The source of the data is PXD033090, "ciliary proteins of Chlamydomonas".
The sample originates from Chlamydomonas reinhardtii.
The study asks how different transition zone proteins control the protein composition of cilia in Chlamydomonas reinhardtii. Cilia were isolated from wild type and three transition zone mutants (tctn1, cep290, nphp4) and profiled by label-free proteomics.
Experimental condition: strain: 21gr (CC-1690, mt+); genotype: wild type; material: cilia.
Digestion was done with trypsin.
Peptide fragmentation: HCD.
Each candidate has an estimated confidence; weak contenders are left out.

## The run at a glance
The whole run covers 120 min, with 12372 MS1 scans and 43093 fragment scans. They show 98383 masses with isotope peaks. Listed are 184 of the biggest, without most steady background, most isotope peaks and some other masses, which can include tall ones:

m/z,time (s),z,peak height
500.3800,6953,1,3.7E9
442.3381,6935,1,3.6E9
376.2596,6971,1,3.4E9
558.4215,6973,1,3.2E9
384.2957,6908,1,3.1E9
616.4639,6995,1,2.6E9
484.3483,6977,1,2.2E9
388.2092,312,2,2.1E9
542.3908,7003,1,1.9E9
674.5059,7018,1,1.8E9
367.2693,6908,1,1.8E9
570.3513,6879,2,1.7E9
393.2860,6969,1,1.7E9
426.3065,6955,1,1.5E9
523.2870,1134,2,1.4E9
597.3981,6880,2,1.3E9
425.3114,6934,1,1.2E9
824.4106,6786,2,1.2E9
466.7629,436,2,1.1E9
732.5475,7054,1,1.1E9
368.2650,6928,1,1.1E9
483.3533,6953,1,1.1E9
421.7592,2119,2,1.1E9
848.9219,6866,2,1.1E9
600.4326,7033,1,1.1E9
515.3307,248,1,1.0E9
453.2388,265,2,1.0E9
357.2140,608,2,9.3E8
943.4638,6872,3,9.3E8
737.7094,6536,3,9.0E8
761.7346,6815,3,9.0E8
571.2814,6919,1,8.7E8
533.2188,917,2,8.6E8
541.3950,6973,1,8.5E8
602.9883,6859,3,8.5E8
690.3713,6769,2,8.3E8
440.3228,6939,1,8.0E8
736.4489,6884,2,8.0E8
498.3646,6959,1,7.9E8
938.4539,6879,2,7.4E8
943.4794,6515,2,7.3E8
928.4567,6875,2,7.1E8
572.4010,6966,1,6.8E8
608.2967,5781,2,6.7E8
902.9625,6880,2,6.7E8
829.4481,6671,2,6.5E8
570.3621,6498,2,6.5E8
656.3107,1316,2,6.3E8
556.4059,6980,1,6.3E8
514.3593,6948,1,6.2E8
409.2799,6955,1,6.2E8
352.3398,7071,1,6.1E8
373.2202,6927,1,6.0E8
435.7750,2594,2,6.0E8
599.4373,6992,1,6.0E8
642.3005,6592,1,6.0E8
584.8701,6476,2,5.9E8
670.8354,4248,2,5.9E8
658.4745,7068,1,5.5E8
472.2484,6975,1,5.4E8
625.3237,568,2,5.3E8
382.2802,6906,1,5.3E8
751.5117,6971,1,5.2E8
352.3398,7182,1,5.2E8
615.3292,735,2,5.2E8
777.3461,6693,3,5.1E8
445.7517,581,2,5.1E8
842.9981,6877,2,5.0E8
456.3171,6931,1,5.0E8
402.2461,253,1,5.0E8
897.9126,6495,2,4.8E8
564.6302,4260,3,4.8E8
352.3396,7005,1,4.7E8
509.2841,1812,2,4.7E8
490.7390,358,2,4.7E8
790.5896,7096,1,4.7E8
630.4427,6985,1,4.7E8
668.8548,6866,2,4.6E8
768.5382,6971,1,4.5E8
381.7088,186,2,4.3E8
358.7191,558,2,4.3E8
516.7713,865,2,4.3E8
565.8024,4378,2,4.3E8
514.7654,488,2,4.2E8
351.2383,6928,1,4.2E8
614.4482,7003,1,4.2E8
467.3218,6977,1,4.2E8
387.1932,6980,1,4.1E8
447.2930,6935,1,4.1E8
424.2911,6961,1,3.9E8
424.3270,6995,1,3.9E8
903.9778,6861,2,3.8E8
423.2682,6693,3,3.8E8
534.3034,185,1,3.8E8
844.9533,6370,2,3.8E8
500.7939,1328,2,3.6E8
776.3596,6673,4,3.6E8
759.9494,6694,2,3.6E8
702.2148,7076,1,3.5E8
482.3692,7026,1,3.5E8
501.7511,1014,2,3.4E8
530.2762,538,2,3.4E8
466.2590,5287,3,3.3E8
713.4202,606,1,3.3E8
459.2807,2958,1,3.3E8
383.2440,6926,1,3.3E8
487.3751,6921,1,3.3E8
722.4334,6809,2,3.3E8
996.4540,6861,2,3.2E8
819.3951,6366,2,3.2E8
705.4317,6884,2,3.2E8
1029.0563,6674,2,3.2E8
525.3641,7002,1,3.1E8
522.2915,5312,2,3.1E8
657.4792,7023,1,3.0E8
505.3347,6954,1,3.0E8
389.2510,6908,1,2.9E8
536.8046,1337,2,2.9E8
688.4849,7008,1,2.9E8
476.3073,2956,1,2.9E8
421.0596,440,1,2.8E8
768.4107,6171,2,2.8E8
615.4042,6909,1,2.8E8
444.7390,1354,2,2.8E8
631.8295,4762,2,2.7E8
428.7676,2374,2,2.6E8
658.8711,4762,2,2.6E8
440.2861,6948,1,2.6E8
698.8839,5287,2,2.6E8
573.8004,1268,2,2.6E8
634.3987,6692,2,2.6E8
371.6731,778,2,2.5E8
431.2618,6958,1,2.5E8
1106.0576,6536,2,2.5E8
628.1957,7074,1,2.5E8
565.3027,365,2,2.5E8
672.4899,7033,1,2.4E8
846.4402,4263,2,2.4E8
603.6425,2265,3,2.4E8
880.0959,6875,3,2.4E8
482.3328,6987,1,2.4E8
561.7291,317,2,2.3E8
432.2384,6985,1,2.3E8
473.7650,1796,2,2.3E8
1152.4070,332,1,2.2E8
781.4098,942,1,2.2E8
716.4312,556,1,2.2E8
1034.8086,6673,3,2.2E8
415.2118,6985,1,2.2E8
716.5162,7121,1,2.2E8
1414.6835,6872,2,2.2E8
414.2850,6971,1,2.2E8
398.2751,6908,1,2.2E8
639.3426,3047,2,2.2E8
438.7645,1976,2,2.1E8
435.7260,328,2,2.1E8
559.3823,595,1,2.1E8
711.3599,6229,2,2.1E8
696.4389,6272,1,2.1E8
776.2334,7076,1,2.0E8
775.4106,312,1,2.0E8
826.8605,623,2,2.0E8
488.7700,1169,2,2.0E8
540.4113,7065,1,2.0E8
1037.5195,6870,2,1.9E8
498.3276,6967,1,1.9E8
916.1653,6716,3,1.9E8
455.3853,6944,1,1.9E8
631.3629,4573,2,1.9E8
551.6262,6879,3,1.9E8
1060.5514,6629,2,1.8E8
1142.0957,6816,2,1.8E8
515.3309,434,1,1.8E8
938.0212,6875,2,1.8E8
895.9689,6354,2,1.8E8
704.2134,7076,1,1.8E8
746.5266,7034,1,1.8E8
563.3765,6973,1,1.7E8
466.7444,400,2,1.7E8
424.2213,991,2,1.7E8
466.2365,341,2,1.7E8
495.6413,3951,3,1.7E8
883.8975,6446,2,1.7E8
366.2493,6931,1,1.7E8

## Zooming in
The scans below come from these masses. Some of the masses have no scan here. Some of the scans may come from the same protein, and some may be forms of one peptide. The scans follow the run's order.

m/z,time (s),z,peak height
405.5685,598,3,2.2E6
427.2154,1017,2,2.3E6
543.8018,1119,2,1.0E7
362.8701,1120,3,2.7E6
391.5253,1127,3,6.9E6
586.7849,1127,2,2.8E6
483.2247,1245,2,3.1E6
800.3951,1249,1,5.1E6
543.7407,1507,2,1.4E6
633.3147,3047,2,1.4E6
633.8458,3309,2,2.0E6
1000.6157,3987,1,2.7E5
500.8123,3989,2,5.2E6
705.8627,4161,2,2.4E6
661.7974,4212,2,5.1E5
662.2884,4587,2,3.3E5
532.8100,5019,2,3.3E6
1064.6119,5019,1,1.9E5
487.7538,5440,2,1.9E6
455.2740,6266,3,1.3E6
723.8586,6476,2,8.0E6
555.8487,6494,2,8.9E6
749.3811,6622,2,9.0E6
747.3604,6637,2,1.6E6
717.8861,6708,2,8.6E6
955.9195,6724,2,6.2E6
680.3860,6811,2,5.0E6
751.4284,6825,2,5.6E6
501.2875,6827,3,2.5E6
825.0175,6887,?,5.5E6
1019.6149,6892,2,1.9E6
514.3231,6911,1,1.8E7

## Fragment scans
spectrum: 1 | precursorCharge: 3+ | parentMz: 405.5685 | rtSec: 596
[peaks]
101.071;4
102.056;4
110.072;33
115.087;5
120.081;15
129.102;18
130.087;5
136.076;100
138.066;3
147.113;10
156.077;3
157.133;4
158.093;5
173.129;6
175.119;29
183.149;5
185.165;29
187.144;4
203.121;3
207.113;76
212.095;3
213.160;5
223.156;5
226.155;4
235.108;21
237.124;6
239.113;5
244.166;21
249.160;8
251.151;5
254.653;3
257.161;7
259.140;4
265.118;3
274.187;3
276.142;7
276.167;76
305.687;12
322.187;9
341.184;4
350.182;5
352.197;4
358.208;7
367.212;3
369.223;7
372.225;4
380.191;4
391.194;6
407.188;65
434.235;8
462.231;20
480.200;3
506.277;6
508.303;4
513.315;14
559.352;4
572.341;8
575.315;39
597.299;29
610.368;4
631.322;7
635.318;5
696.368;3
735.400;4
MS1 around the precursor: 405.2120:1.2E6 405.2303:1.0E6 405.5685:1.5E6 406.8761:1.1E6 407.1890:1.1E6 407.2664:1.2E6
Candidate: KTHLYTINPK (0.99)
Identified fragments: 110.072 = imm(H) | 129.102 = y1-H2O | 130.087 = y1-NH3 | 136.076 = imm(Y) | 147.113 = y1 | 226.155 = y2-H2O | 244.166 = y2 | 341.184 = y3-NH3 | 350.182 = b3-NH3 | 352.197 = int(THL) | 358.208 = y3 | 367.212 = b3 | 572.341 = y5 | 735.400 = y6

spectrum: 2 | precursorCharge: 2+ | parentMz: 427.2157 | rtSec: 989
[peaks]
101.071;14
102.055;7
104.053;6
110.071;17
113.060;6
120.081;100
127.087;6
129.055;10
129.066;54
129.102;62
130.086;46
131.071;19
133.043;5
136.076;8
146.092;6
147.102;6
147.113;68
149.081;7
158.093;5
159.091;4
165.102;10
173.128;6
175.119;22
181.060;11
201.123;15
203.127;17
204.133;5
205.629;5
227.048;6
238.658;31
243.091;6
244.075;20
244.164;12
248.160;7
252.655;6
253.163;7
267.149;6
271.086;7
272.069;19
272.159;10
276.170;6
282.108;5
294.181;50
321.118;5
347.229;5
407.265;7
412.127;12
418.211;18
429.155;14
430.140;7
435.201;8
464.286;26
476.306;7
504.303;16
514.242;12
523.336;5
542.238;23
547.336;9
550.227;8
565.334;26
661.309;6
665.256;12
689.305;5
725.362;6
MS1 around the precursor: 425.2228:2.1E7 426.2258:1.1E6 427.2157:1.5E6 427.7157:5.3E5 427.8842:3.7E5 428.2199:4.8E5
Candidate: QC(+57.02)TGLFK (0.99)
Identified fragments: 101.071 = a1 | 120.081 = imm(F) | 129.102 = y1-H2O | 130.086 = y1-NH3 | 133.043 = imm(C(cam)) | 147.113 = y1 | 271.086 = b2-H2O | 272.069 = b2-NH3 | 272.159 = int(TGL) | 276.170 = y2-H2O | 294.181 = y2 | 407.265 = y3 | 418.211 = prec-H2O^2 | 429.155 = b4-H2O | 430.140 = b4-NH3 | 464.286 = y4 | 542.238 = b5-H2O | 565.334 = y5 | 689.305 = b6-H2O | 725.362 = y6

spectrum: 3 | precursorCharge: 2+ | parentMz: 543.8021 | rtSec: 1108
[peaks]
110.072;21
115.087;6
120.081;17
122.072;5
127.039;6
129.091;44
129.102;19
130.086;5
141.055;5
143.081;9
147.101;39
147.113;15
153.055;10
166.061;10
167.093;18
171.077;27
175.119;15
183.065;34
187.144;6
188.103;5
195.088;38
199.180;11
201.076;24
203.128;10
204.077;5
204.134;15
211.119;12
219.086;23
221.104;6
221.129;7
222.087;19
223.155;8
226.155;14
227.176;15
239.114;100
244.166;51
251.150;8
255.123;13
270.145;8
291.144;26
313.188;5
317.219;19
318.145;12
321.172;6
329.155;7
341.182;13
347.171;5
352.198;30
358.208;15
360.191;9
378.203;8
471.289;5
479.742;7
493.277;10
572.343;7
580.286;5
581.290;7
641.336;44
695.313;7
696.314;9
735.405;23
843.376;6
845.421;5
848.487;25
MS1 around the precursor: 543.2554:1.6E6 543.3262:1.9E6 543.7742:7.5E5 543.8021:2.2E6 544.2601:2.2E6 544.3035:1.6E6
Compared with scan 1, the neutral mass is about 128.09 Da lighter. Recurring here: that scan's y1, y2, y3, y5 and y6. Shifted by that mass: that scan's b3 to 239.114 (b2 here).
Candidate: THLYTINPK (0.99)
Identified fragments: 110.072 = imm(H) | 129.102 = y1-H2O | 130.086 = y1-NH3 | 147.113 = y1 | 211.119 = a2 | 221.104 = b2-H2O | 226.155 = y2-H2O | 239.114 = b2 | 244.166 = y2 | 341.182 = y3-NH3 | 352.198 = b3 | 358.208 = y3 | 360.191 = int(LYT-H2O) | 378.203 = int(LYT) | 471.289 = y4 | 493.277 = y8^2 | 572.343 = y5 | 735.405 = y6 | 848.487 = y7

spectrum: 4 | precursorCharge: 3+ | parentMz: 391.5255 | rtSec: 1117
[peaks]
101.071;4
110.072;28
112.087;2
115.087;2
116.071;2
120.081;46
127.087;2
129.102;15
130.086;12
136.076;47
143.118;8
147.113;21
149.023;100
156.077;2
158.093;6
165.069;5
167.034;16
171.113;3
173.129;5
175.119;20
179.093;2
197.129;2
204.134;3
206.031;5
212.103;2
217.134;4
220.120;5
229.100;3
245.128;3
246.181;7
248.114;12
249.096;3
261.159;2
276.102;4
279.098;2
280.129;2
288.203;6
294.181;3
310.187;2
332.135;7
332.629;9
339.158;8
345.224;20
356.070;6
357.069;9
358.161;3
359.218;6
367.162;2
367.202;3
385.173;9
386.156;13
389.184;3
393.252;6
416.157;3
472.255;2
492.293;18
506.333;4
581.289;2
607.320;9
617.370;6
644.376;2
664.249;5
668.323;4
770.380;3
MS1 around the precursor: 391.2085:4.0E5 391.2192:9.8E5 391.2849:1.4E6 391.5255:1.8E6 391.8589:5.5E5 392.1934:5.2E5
Candidate: QHHYDFGLR (0.99)
Identified fragments: 101.071 = a1 | 110.072 = imm(H) | 112.087 = imm(R-NH3) | 120.081 = imm(F) | 136.076 = imm(Y) | 143.118 = int(GL-CO) | 158.093 = y1-NH3 | 171.113 = int(GL) | 175.119 = y1 | 248.114 = b2-H2O | 249.096 = b2-NH3 | 279.098 = int(YD) | 288.203 = y2 | 332.135 = b5-H2O^2 | 332.629 = b5-NH3^2 | 345.224 = y3 | 385.173 = b3-H2O | 386.156 = b3-NH3 | 416.157 = int(HYD) | 492.293 = y4 | 607.320 = y5 | 664.249 = b5-NH3 | 770.380 = y6

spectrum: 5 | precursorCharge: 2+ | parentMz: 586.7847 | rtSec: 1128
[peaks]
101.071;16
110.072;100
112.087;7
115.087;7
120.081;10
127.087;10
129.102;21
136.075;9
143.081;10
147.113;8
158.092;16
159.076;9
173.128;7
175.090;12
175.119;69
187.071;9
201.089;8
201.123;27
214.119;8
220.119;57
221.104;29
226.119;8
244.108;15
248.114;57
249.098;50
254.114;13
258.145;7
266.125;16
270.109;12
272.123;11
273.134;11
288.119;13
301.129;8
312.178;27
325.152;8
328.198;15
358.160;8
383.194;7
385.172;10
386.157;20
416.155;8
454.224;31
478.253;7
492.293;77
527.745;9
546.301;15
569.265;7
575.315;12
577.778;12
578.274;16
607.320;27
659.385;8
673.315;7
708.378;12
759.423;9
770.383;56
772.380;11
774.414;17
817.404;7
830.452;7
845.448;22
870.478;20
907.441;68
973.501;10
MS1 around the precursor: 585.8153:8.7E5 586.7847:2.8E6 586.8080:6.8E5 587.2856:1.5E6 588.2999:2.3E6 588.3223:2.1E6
The same neutral mass as scan 4, in a different charge state and at about the same time. The peaks in common include that scan's y1, y4, y5 and y6.
Candidate: QHHYDFGLR (0.99)
Identified fragments: 101.071 = a1 | 110.072 = imm(H) | 112.087 = imm(R-NH3) | 120.081 = imm(F) | 136.075 = imm(Y) | 158.092 = y1-NH3 | 175.119 = y1 | 248.114 = b2-H2O | 249.098 = b2-NH3 | 266.125 = b2 | 273.134 = int(HY-CO) | 301.129 = int(HY) | 328.198 = y3-NH3 | 385.172 = b3-H2O | 386.157 = b3-NH3 | 416.155 = int(HYD) | 454.224 = y7^2 | 492.293 = y4 | 577.778 = prec-H2O^2 | 578.274 = prec-NH3^2 | 607.320 = y5 | 770.383 = y6 | 907.441 = y7

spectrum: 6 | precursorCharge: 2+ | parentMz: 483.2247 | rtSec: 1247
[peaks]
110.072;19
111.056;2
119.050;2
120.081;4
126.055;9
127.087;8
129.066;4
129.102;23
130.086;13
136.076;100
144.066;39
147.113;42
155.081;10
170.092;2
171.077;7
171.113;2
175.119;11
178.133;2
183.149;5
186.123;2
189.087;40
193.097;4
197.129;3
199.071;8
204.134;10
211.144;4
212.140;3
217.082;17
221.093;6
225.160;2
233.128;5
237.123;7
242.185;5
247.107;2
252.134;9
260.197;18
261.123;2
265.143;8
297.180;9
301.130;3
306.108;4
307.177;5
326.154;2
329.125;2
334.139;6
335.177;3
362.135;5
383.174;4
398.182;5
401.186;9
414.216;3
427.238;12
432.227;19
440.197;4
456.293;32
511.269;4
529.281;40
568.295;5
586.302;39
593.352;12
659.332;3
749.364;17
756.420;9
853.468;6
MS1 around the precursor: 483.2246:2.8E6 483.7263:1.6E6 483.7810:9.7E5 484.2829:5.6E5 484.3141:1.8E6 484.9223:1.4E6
Candidate: DTYGPPMGK (0.99)
Identified fragments: 127.087 = int(GP-CO) | 129.102 = y1-H2O | 130.086 = y1-NH3 | 136.076 = imm(Y) | 147.113 = y1 | 155.081 = int(GP) | 186.123 = y2-H2O | 189.087 = a2 | 193.097 = int(YG-CO) | 199.071 = b2-H2O | 204.134 = y2 | 217.082 = b2 | 221.093 = int(YG) | 252.134 = int(GPP) | 265.143 = y5^2 | 326.154 = int(PPM) | 335.177 = y3 | 362.135 = b3-H2O | 383.174 = int(GPPM) | 414.216 = y4-H2O | 432.227 = y4 | 529.281 = y5 | 586.302 = y6 | 749.364 = y7

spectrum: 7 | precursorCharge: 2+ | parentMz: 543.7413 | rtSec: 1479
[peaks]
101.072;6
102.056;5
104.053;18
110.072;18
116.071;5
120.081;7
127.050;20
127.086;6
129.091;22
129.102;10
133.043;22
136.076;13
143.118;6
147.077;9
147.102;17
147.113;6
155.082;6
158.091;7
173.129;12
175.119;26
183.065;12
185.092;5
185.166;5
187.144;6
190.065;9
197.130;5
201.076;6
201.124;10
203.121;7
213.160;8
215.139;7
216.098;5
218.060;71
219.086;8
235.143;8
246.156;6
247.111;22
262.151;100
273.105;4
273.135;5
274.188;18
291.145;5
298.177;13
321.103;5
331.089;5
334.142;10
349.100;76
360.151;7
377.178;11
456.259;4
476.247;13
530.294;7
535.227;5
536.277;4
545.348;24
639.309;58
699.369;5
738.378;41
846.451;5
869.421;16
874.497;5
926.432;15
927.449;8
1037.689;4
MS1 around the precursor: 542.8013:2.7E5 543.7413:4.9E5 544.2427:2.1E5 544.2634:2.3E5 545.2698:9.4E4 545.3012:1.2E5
Candidate: C(+57.02)GMVYVDSR (0.99)
Identified fragments: 104.053 = imm(M) | 133.043 = a1 | 136.076 = imm(Y) | 158.091 = y1-NH3 | 175.119 = y1 | 190.065 = a2 | 218.060 = b2 | 262.151 = y2 | 321.103 = a3 | 331.089 = b3-H2O | 349.100 = b3 | 360.151 = y3-NH3 | 377.178 = y3 | 476.247 = y4 | 535.227 = prec-NH3^2 | 639.309 = y5 | 738.378 = y6 | 869.421 = y7 | 926.432 = y8

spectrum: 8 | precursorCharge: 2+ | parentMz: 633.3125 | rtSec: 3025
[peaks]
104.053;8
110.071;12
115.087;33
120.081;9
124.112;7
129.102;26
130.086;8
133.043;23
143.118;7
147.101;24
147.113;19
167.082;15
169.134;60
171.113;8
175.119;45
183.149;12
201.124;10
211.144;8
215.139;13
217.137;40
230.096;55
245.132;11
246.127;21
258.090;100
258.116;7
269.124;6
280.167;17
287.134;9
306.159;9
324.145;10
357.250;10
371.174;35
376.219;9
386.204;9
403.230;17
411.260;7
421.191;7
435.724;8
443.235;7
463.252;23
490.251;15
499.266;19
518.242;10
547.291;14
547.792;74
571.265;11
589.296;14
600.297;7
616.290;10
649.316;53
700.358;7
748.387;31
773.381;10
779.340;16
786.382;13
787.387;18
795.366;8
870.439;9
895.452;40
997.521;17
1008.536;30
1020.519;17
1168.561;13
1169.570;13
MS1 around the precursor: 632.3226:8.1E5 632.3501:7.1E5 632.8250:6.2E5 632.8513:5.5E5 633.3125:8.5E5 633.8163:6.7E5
Candidate: PC(+57.02)LFVGESGTAK (0.99)
Identified fragments: 120.081 = imm(F) | 129.102 = y1-H2O | 130.086 = y1-NH3 | 133.043 = imm(C(cam)) | 147.113 = y1 | 201.124 = y2-NH3 | 230.096 = a2 | 258.090 = b2 | 371.174 = b3 | 376.219 = y4 | 421.191 = int(C(+57.02)LF) | 463.252 = y5 | 490.251 = a4 | 518.242 = b4 | 649.316 = y7 | 748.387 = y8 | 895.452 = y9 | 1008.536 = y10 | 1168.561 = y11 | 1169.570 = y11 isotope

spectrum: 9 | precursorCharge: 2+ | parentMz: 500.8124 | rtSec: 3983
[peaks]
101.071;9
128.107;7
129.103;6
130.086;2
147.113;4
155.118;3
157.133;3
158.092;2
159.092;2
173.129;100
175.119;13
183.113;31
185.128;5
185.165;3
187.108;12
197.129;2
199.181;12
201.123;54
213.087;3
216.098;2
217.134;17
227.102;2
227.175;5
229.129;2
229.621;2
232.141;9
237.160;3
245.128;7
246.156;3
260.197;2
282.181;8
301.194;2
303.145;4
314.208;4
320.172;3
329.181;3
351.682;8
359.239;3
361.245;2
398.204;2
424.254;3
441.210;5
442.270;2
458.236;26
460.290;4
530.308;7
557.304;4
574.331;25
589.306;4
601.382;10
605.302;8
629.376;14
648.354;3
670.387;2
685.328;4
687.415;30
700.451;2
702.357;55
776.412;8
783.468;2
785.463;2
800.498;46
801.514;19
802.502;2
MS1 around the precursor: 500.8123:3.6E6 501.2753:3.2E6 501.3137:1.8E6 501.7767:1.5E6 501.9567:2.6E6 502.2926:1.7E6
Candidate: TVILNTLAR (0.99)
Identified fragments: 157.133 = int(LA-CO) | 158.092 = y1-NH3 | 173.129 = a2 | 175.119 = y1 | 183.113 = b2-H2O | 185.128 = int(LA) | 199.181 = int(IL-CO) | 201.123 = b2 | 216.098 = int(NT) | 227.175 = int(IL) | 229.129 = y2-NH3 | 246.156 = y2 | 314.208 = b3 | 329.181 = int(LNT) | 359.239 = y3 | 460.290 = y4 | 557.304 = y5-NH3 | 574.331 = y5 | 670.387 = y6-NH3 | 687.415 = y6 | 783.468 = y7-NH3 | 800.498 = y7

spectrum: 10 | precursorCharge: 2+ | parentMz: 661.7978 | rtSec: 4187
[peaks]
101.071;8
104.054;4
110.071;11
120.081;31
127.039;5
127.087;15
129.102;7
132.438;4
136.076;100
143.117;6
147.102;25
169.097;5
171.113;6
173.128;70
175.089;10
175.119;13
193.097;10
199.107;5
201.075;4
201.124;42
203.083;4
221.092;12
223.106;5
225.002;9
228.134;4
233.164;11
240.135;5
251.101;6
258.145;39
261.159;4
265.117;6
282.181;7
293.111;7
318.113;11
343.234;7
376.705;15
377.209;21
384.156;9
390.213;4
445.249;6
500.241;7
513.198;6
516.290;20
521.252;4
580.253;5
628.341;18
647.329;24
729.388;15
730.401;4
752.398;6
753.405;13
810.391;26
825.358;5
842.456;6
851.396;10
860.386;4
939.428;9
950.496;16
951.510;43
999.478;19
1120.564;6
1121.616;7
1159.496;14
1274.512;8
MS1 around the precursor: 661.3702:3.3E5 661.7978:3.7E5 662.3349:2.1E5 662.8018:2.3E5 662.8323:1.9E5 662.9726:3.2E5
Candidate: YGYEYMGLNGR (0.99)
Identified fragments: 104.054 = imm(M) | 136.076 = imm(Y) | 175.119 = y1 | 193.097 = a2 | 203.083 = b2-H2O | 221.092 = b2 | 384.156 = b3 | 513.198 = b4 | 516.290 = y5 | 647.329 = y6 | 810.391 = y7 | 939.428 = y8
Likely co-fragmented peptide: AMDYLTPEQVR/2 at m/z 661.83, with 318.113 = b3 | 628.341 = y5 | 729.388 = y6 | 1120.564 = y9

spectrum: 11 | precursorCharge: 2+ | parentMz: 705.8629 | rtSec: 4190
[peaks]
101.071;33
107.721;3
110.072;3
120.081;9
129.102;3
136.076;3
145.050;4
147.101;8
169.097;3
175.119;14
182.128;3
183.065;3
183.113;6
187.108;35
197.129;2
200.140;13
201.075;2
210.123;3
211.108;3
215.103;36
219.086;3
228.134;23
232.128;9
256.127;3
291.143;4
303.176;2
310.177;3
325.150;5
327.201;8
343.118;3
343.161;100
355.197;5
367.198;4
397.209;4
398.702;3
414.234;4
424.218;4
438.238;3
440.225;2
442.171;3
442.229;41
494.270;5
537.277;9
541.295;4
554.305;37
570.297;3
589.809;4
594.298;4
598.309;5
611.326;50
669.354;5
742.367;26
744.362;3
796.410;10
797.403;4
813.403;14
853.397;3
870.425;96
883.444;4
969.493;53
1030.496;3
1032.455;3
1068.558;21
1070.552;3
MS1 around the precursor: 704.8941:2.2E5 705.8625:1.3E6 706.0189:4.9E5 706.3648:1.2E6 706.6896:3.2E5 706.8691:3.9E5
Candidate: DVQVVGAMGPPGGAR (0.99)
Identified fragments: 101.071 = imm(Q) | 175.119 = y1 | 187.108 = a2 | 200.140 = int(VQ-CO) | 215.103 = b2 | 228.134 = int(VQ) | 303.176 = y3 | 325.150 = b3-H2O | 327.201 = int(VQV) | 343.161 = b3 | 414.234 = a4 | 424.218 = b4-H2O | 440.225 = y5-NH3 | 442.229 = b4 | 537.277 = y6-NH3 | 541.295 = b5 | 554.305 = y6 | 594.298 = y7-NH3 | 611.326 = y7 | 669.354 = b7 | 742.367 = y8 | 813.403 = y9 | 853.397 = y10-NH3 | 870.425 = y10 | 969.493 = y11 | 1068.558 = y12

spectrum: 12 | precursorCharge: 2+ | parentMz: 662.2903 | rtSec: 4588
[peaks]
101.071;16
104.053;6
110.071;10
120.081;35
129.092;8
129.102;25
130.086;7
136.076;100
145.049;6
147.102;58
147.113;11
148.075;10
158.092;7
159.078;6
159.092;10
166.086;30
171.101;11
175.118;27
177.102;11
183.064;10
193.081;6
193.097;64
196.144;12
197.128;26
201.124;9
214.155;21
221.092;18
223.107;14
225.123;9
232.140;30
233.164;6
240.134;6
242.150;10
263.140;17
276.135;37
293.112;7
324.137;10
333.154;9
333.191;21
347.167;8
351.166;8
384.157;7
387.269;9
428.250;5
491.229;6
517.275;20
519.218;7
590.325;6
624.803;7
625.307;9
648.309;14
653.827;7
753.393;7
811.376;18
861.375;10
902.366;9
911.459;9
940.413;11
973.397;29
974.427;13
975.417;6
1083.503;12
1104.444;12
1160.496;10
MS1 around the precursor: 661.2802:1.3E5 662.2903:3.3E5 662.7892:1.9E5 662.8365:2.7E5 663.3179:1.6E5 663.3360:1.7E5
Relative to scan 10, this peptide measures about 0.98 Da heavier. Shared peaks include scan 10's b2, b3 and y1. Moved by the same mass: that scan's y5 to 517.275, y6 to 648.309, y7 to 811.376, y8 to 940.413.
Candidate: YGYEYMGLN(+0.98)GR (0.99)
Identified fragments: 104.053 = imm(M) | 136.076 = imm(Y) | 158.092 = y1-NH3 | 175.118 = y1 | 193.097 = a2 | 221.092 = b2 | 232.140 = y2 | 347.167 = y3 | 384.157 = b3 | 517.275 = y5 | 648.309 = y6 | 811.376 = y7 | 940.413 = y8 | 1160.496 = y10

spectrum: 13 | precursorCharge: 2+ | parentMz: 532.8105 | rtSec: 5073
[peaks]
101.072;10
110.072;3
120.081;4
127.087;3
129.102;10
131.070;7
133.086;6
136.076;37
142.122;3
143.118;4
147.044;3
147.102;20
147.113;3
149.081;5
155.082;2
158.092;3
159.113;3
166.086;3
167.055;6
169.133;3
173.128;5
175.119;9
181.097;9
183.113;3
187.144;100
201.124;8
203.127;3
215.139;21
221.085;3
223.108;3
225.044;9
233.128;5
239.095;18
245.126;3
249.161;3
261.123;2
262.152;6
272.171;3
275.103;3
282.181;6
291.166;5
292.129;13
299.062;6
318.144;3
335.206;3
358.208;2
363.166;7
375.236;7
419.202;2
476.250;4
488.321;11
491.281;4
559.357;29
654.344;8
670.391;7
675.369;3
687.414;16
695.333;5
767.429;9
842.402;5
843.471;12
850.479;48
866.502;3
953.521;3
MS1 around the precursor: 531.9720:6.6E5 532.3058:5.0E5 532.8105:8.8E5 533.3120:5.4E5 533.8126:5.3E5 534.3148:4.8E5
Candidate: TIYQAILSR (0.99)
Identified fragments: 101.072 = imm(Q) | 136.076 = imm(Y) | 158.092 = y1-NH3 | 173.128 = int(LS-CO) | 175.119 = y1 | 183.113 = int(LS-H2O) | 187.144 = a2 | 201.124 = int(LS) | 215.139 = b2 | 245.126 = y2-NH3 | 262.152 = y2 | 292.129 = int(YQ) | 335.206 = y6-H2O^2 | 358.208 = y3-NH3 | 363.166 = int(YQA) | 375.236 = y3 | 476.250 = int(IYQA) | 488.321 = y4 | 559.357 = y5 | 670.391 = y6-NH3 | 687.414 = y6 | 850.479 = y7

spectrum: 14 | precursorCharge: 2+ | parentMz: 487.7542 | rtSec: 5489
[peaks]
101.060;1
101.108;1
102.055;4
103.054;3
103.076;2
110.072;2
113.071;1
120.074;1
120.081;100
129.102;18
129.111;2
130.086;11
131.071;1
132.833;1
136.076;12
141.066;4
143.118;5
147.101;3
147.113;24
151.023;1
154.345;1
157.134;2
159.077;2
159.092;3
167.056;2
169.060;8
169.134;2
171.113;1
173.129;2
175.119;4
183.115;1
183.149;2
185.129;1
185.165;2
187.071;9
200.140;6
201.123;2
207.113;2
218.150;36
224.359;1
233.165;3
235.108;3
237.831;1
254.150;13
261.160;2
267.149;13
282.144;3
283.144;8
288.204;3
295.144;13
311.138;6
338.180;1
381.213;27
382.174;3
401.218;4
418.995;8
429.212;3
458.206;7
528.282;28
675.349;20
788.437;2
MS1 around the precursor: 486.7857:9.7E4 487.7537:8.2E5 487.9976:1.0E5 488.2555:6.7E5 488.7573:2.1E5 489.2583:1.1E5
Candidate: EGIFFYAK (0.99)
Identified fragments: 101.108 = imm(K) | 102.055 = a1 | 120.081 = imm(F) | 129.102 = y1-H2O | 130.086 = y1-NH3 | 136.076 = imm(Y) | 143.118 = int(GI-CO) | 147.113 = y1 | 159.077 = a2 | 169.060 = b2-H2O | 171.113 = int(GI) | 187.071 = b2 | 200.140 = y2-H2O | 201.123 = y2-NH3 | 207.113 = int(YA-CO) | 218.150 = y2 | 233.165 = int(IF-CO) | 235.108 = int(YA) | 261.160 = int(IF) | 267.149 = int(FF-CO) | 282.144 = b3-H2O | 283.144 = int(FY-CO) | 295.144 = int(FF) | 311.138 = int(FY) | 338.180 = y5^2 | 381.213 = y3 | 382.174 = int(FYA) | 429.212 = b4-H2O | 458.206 = int(FFY) | 528.282 = y4 | 675.349 = y5 | 788.437 = y6

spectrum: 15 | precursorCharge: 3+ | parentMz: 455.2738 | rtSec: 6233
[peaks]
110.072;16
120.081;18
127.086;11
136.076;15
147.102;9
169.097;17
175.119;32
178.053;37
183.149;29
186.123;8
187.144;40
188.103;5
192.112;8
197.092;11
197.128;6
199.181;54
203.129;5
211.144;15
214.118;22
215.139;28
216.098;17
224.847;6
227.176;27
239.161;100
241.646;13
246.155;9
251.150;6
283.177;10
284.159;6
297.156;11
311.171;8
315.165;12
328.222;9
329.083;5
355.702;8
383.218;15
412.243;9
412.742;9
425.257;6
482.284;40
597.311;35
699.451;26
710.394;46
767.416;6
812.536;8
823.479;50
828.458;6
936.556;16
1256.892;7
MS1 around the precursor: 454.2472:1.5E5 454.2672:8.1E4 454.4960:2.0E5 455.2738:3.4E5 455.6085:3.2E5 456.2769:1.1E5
Candidate: VNTLIIIDVHAR (0.99)
Identified fragments: 110.072 = imm(H) | 175.119 = y1 | 186.123 = a2 | 192.112 = y3^2 | 197.092 = b2-NH3 | 214.118 = b2 | 241.646 = y4^2 | 246.155 = y2 | 297.156 = b3-H2O | 315.165 = b3 | 328.222 = int(TLI) | 355.702 = y6^2 | 383.218 = y3 | 412.243 = y7^2 | 412.742 = y7^2 isotope | 482.284 = y4 | 597.311 = y5 | 710.394 = y6 | 823.479 = y7 | 936.556 = y8

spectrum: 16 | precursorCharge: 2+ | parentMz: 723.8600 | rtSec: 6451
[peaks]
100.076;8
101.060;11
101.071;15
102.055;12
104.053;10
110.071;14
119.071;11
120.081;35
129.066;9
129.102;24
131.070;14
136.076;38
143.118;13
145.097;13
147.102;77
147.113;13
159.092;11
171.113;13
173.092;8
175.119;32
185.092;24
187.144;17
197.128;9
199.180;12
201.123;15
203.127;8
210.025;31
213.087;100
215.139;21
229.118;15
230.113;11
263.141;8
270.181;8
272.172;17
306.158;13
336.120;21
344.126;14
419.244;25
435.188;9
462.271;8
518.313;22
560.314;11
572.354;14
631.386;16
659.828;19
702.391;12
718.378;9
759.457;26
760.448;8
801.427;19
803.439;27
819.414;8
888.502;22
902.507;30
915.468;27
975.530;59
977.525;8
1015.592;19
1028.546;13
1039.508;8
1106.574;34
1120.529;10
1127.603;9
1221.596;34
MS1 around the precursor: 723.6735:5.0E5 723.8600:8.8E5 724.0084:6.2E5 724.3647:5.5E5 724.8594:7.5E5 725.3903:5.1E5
Candidate: GAPDMSEQLVLMR (0.99)
Identified fragments: 101.071 = a2 | 102.055 = imm(E) | 104.053 = imm(M) | 129.066 = b2 | 175.119 = y1 | 306.158 = y2 | 344.126 = int(PDM) | 419.244 = y3 | 518.313 = y4 | 659.828 = y11^2 | 759.457 = y6 | 888.502 = y7 | 975.530 = y8 | 1106.574 = y9 | 1221.596 = y10

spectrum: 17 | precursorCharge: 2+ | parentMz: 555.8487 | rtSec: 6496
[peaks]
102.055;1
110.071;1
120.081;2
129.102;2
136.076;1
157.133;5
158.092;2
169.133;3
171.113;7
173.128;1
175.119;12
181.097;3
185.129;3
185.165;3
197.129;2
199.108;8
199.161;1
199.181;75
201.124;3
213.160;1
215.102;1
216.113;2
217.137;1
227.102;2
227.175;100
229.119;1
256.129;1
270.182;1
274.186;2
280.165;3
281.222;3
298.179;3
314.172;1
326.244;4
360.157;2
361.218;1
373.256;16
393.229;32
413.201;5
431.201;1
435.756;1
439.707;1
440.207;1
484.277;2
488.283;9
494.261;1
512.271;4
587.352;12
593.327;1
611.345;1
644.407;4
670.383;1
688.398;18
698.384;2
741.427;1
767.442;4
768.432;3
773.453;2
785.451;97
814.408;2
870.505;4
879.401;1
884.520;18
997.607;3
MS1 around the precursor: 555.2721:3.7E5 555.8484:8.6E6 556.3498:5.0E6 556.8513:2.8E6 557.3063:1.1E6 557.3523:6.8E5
Candidate: ILVPTVDVVR (0.99)
Identified fragments: 158.092 = y1-NH3 | 169.133 = int(VP-CO) | 171.113 = int(PT-CO) | 173.128 = int(TV-CO) | 175.119 = y1 | 181.097 = int(PT-H2O) | 185.165 = int(LV-CO) | 197.129 = int(VP) | 199.108 = int(PT) | 199.181 = a2 | 201.124 = int(TV) | 213.160 = int(LV) | 215.102 = int(VD) | 227.175 = b2 | 274.186 = y2 | 280.165 = int(VPT-H2O) | 298.179 = int(VPT) | 314.172 = int(VDV) | 326.244 = b3 | 373.256 = y3 | 393.229 = y7^2 | 413.201 = int(PTVD) | 488.283 = y4 | 512.271 = int(PTVDV) | 587.352 = y5 | 670.383 = y6-H2O | 688.398 = y6 | 767.442 = y7-H2O | 768.432 = y7-NH3 | 785.451 = y7 | 884.520 = y8 | 997.607 = y9

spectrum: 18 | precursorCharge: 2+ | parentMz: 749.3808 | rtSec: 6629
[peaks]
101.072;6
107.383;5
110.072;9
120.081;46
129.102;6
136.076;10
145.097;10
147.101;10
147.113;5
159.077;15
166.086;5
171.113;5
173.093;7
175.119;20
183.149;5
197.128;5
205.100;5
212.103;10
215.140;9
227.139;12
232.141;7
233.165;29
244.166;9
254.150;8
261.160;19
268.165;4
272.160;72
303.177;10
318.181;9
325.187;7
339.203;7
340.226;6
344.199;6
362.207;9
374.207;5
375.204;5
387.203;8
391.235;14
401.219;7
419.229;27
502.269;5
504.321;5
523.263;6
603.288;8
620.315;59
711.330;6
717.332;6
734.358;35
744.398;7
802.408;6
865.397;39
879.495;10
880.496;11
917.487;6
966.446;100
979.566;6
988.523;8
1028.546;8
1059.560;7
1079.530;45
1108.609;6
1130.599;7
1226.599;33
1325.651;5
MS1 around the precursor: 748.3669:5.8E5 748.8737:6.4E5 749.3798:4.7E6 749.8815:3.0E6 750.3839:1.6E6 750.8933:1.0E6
Candidate: TGIFITMNPGYAGR (0.99)
Identified fragments: 120.081 = imm(F) | 136.076 = imm(Y) | 159.077 = b2 | 171.113 = int(GI) | 175.119 = y1 | 197.128 = int(IT-H2O) | 212.103 = int(NP) | 215.140 = int(IT) | 232.141 = y2 | 233.165 = int(IF-CO) | 244.166 = a3 | 254.150 = b3-H2O | 261.160 = int(IF) | 272.160 = b3 | 303.177 = y3 | 318.181 = int(GIF) | 344.199 = int(FIT-H2O) | 362.207 = int(FIT) | 391.235 = a4 | 401.219 = b4-H2O | 419.229 = b4 | 523.263 = y5 | 603.288 = y6-NH3 | 620.315 = y6 | 717.332 = y7-NH3 | 734.358 = y7 | 865.397 = y8 | 966.446 = y9 | 1079.530 = y10 | 1226.599 = y11

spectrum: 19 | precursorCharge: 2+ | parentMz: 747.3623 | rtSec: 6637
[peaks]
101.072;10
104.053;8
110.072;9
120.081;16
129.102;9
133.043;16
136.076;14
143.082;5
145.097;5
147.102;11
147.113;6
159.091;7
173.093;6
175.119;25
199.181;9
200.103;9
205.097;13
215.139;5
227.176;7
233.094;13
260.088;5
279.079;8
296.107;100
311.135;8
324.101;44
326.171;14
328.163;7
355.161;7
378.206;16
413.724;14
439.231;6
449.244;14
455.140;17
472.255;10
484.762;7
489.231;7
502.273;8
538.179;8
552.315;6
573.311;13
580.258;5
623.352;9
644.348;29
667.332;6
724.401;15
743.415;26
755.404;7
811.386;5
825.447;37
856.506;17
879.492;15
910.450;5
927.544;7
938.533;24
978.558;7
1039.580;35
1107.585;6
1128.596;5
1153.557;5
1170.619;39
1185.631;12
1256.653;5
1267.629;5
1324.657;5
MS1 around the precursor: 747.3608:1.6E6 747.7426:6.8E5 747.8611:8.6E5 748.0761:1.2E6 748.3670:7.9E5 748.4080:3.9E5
Candidate: C(+57.02)YMTLTTALTYR (0.99)
Identified fragments: 104.053 = imm(M) | 133.043 = a1 | 136.076 = imm(Y) | 145.097 = int(TA-CO) | 173.093 = int(TA) | 175.119 = y1 | 215.139 = int(TL) | 233.094 = int(MT) | 296.107 = a2 | 324.101 = b2 | 378.206 = int(LTY) | 439.231 = y3 | 455.140 = b3 | 538.179 = b4-H2O | 552.315 = y4 | 623.352 = y5 | 724.401 = y6 | 825.447 = y7 | 938.533 = y8 | 1039.580 = y9 | 1170.619 = y10

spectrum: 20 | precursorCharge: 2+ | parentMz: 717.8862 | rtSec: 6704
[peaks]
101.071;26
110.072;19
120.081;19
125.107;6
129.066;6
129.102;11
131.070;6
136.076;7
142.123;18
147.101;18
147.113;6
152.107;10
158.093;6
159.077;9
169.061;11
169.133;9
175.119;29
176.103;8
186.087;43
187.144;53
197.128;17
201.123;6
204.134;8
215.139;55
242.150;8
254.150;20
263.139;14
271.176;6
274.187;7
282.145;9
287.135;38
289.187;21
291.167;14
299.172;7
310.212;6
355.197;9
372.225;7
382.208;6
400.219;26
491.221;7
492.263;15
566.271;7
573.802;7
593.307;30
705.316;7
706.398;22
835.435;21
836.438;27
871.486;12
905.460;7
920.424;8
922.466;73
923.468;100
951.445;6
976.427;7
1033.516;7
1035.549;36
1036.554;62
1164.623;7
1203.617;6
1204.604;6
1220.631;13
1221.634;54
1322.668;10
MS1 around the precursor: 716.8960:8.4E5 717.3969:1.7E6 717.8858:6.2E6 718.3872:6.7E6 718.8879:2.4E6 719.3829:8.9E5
Candidate: LTGQLSELTSMVR (0.99)
Identified fragments: 101.071 = imm(Q) | 158.093 = y1-NH3 | 175.119 = y1 | 187.144 = a2 | 197.128 = b2-H2O | 215.139 = b2 | 254.150 = b3-H2O | 274.187 = y2 | 287.135 = int(TGQ) | 299.172 = int(GQL) | 372.225 = a4 | 382.208 = b4-H2O | 400.219 = b4 | 492.263 = y4 | 593.307 = y5 | 706.398 = y6 | 835.435 = y7 | 922.466 = y8 | 1035.549 = y9 | 1220.631 = y11

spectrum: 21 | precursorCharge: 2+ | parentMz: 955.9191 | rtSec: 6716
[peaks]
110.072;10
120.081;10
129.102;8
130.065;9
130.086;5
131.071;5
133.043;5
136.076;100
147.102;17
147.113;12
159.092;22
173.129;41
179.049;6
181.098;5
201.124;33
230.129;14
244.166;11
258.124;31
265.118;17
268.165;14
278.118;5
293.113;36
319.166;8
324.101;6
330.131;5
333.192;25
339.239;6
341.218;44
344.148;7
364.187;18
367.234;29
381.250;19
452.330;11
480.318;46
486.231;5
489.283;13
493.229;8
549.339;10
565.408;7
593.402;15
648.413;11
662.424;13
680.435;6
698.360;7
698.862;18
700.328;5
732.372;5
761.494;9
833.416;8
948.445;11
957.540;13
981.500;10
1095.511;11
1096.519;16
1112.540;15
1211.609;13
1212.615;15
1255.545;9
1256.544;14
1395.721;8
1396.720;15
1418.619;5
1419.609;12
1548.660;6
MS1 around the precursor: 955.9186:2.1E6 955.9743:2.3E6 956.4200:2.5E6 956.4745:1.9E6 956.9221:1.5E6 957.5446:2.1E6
Candidate: SLYEYC(+57.02)FDTNEGVWK (0.99)
Identified fragments: 120.081 = imm(F) | 129.102 = y1-H2O | 130.086 = y1-NH3 | 133.043 = imm(C(cam)) | 136.076 = imm(Y) | 147.113 = y1 | 159.092 = imm(W) | 173.129 = a2 | 201.124 = b2 | 333.192 = y2 | 364.187 = b3 | 489.283 = y4 | 493.229 = b4 | 732.372 = y6 | 833.416 = y7 | 948.445 = y8 | 1095.511 = y9 | 1255.545 = y10 | 1418.619 = y11
Likely co-fragmented peptide: WALDDVVMSSEVTHPPK/2 at m/z 955.97, with 244.166 = y2 | 258.124 = b2 | 341.218 = y3 | 486.231 = b4 | 700.328 = b6 | 981.500 = y9 | 1112.540 = y10 | 1211.609 = y11

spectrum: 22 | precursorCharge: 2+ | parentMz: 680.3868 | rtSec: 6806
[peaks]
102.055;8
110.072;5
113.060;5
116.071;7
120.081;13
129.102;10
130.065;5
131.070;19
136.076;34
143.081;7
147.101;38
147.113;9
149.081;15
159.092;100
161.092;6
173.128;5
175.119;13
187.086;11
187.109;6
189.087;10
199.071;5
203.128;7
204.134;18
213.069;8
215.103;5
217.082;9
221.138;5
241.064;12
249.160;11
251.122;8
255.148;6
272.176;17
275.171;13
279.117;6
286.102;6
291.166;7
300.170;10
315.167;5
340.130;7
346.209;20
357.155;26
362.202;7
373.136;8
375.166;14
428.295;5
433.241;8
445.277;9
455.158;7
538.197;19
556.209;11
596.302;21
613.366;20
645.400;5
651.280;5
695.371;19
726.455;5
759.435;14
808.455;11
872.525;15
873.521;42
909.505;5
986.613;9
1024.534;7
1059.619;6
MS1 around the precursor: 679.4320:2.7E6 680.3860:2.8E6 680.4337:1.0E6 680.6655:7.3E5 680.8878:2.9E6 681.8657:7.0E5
Candidate: STWLLNTVVAAGK (0.99)
Identified fragments: 129.102 = y1-H2O | 147.113 = y1 | 159.092 = imm(W) | 161.092 = a2 | 187.109 = y2-NH3 | 189.087 = b2 | 204.134 = y2 | 275.171 = y3 | 315.167 = int(NTV) | 346.209 = y4 | 357.155 = b3-H2O | 375.166 = b3 | 445.277 = y5 | 759.435 = y8 | 872.525 = y9

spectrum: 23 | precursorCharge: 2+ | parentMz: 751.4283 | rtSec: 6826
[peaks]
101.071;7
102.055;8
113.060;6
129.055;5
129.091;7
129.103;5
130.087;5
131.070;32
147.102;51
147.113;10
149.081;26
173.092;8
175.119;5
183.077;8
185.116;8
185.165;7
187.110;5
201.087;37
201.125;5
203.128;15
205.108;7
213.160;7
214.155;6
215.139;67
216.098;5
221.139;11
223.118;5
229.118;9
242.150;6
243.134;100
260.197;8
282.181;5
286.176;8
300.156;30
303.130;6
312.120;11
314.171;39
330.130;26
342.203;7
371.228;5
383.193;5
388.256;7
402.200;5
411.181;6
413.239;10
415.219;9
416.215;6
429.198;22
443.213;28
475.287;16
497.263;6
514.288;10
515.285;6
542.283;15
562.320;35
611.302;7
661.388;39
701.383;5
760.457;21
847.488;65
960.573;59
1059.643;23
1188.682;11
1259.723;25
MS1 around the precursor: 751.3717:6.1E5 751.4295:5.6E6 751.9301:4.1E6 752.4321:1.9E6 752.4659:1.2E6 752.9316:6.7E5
Candidate: IEAEVLSVVSSQIK (0.99)
Identified fragments: 101.071 = imm(Q) | 102.055 = imm(E) | 129.103 = y1-H2O | 130.087 = y1-NH3 | 147.113 = y1 | 173.092 = int(EA-CO) | 183.077 = int(EA-H2O) | 185.165 = int(VL-CO) | 201.087 = int(EA) | 201.125 = int(LS) | 213.160 = int(VL) | 214.155 = int(QI-CO) | 215.139 = a2 | 216.098 = int(SQ) | 229.118 = int(EV) | 242.150 = int(QI) | 243.134 = b2 | 260.197 = y2 | 286.176 = a3 | 300.156 = int(AEV) | 303.130 = int(SSQ) | 312.120 = int(EAE-H2O) | 314.171 = b3 | 330.130 = int(EAE) | 342.203 = int(EVL) | 371.228 = y3-NH3 | 388.256 = y3 | 402.200 = int(VSSQ) | 413.239 = int(AEVL) | 415.219 = a4 | 416.215 = int(SSQI) | 429.198 = int(EAEV) | 443.213 = b4 | 475.287 = y4 | 514.288 = a5 | 542.283 = b5 | 562.320 = y5 | 661.388 = y6 | 760.457 = y7 | 847.488 = y8 | 960.573 = y9 | 1059.643 = y10 | 1188.682 = y11 | 1259.723 = y12

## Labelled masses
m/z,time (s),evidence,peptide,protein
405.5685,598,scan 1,KTHLYTINPK,DHC1
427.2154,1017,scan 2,QC(+57.02)TGLFK,DHC1
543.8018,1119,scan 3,THLYTINPK,DHC1
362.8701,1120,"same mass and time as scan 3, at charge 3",THLYTINPK,DHC1
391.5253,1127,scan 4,QHHYDFGLR,DHC1
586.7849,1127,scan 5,QHHYDFGLR,DHC1
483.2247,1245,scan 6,DTYGPPMGK,DHC1
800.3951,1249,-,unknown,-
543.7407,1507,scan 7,C(+57.02)GMVYVDSR,DHC1
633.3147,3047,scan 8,PC(+57.02)LFVGESGTAK,DHC1
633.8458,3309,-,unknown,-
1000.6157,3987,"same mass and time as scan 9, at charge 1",TVILNTLAR,DHC1
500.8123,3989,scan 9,TVILNTLAR,DHC1
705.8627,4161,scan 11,DVQVVGAMGPPGGAR,DHC1
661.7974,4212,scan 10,YGYEYMGLNGR,DHC1
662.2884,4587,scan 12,YGYEYMGLN(+0.98)GR,DHC1
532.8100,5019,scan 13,TIYQAILSR,DHC1
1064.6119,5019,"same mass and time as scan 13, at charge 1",TIYQAILSR,DHC1
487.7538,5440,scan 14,EGIFFYAK,DHC1
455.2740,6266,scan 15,VNTLIIIDVHAR,DHC1
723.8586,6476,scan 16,GAPDMSEQLVLMR,DHC1
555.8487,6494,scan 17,ILVPTVDVVR,DHC1
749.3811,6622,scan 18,TGIFITMNPGYAGR,DHC1
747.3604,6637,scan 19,C(+57.02)YMTLTTALTYR,DHC1
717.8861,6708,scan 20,LTGQLSELTSMVR,DHC1
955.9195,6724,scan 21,SLYEYC(+57.02)FDTNEGVWK,DHC1
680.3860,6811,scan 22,STWLLNTVVAAGK,DHC1
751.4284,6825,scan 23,IEAEVLSVVSSQIK,DHC1
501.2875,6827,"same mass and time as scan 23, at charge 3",IEAEVLSVVSSQIK,DHC1
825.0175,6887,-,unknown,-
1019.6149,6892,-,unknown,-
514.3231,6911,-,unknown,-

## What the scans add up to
- Scans 1, 2, 3, 4, 5, 6, 7, 8, 9, 10, 11, 12, 13, 14, 15, 16, 17, 18, 19, 20, 21, 22 and 23: 21 peptides of Dynein-1-alpha heavy chain, flagellar inner arm I1 complex (DHC1, Q9SMH3). These scans cover residues 1785-1792, 1841-1853, 1864-1875, 1913-1930, 1940-1951, 2015-2028, 2054-2067, 2125-2133, 2148-2160, 2249-2257, 2265-2274, 2376-2384, 2526-2540, 2560-2594, 2640-2648, 2697-2711 and 2737-2745 of its 4625 residues.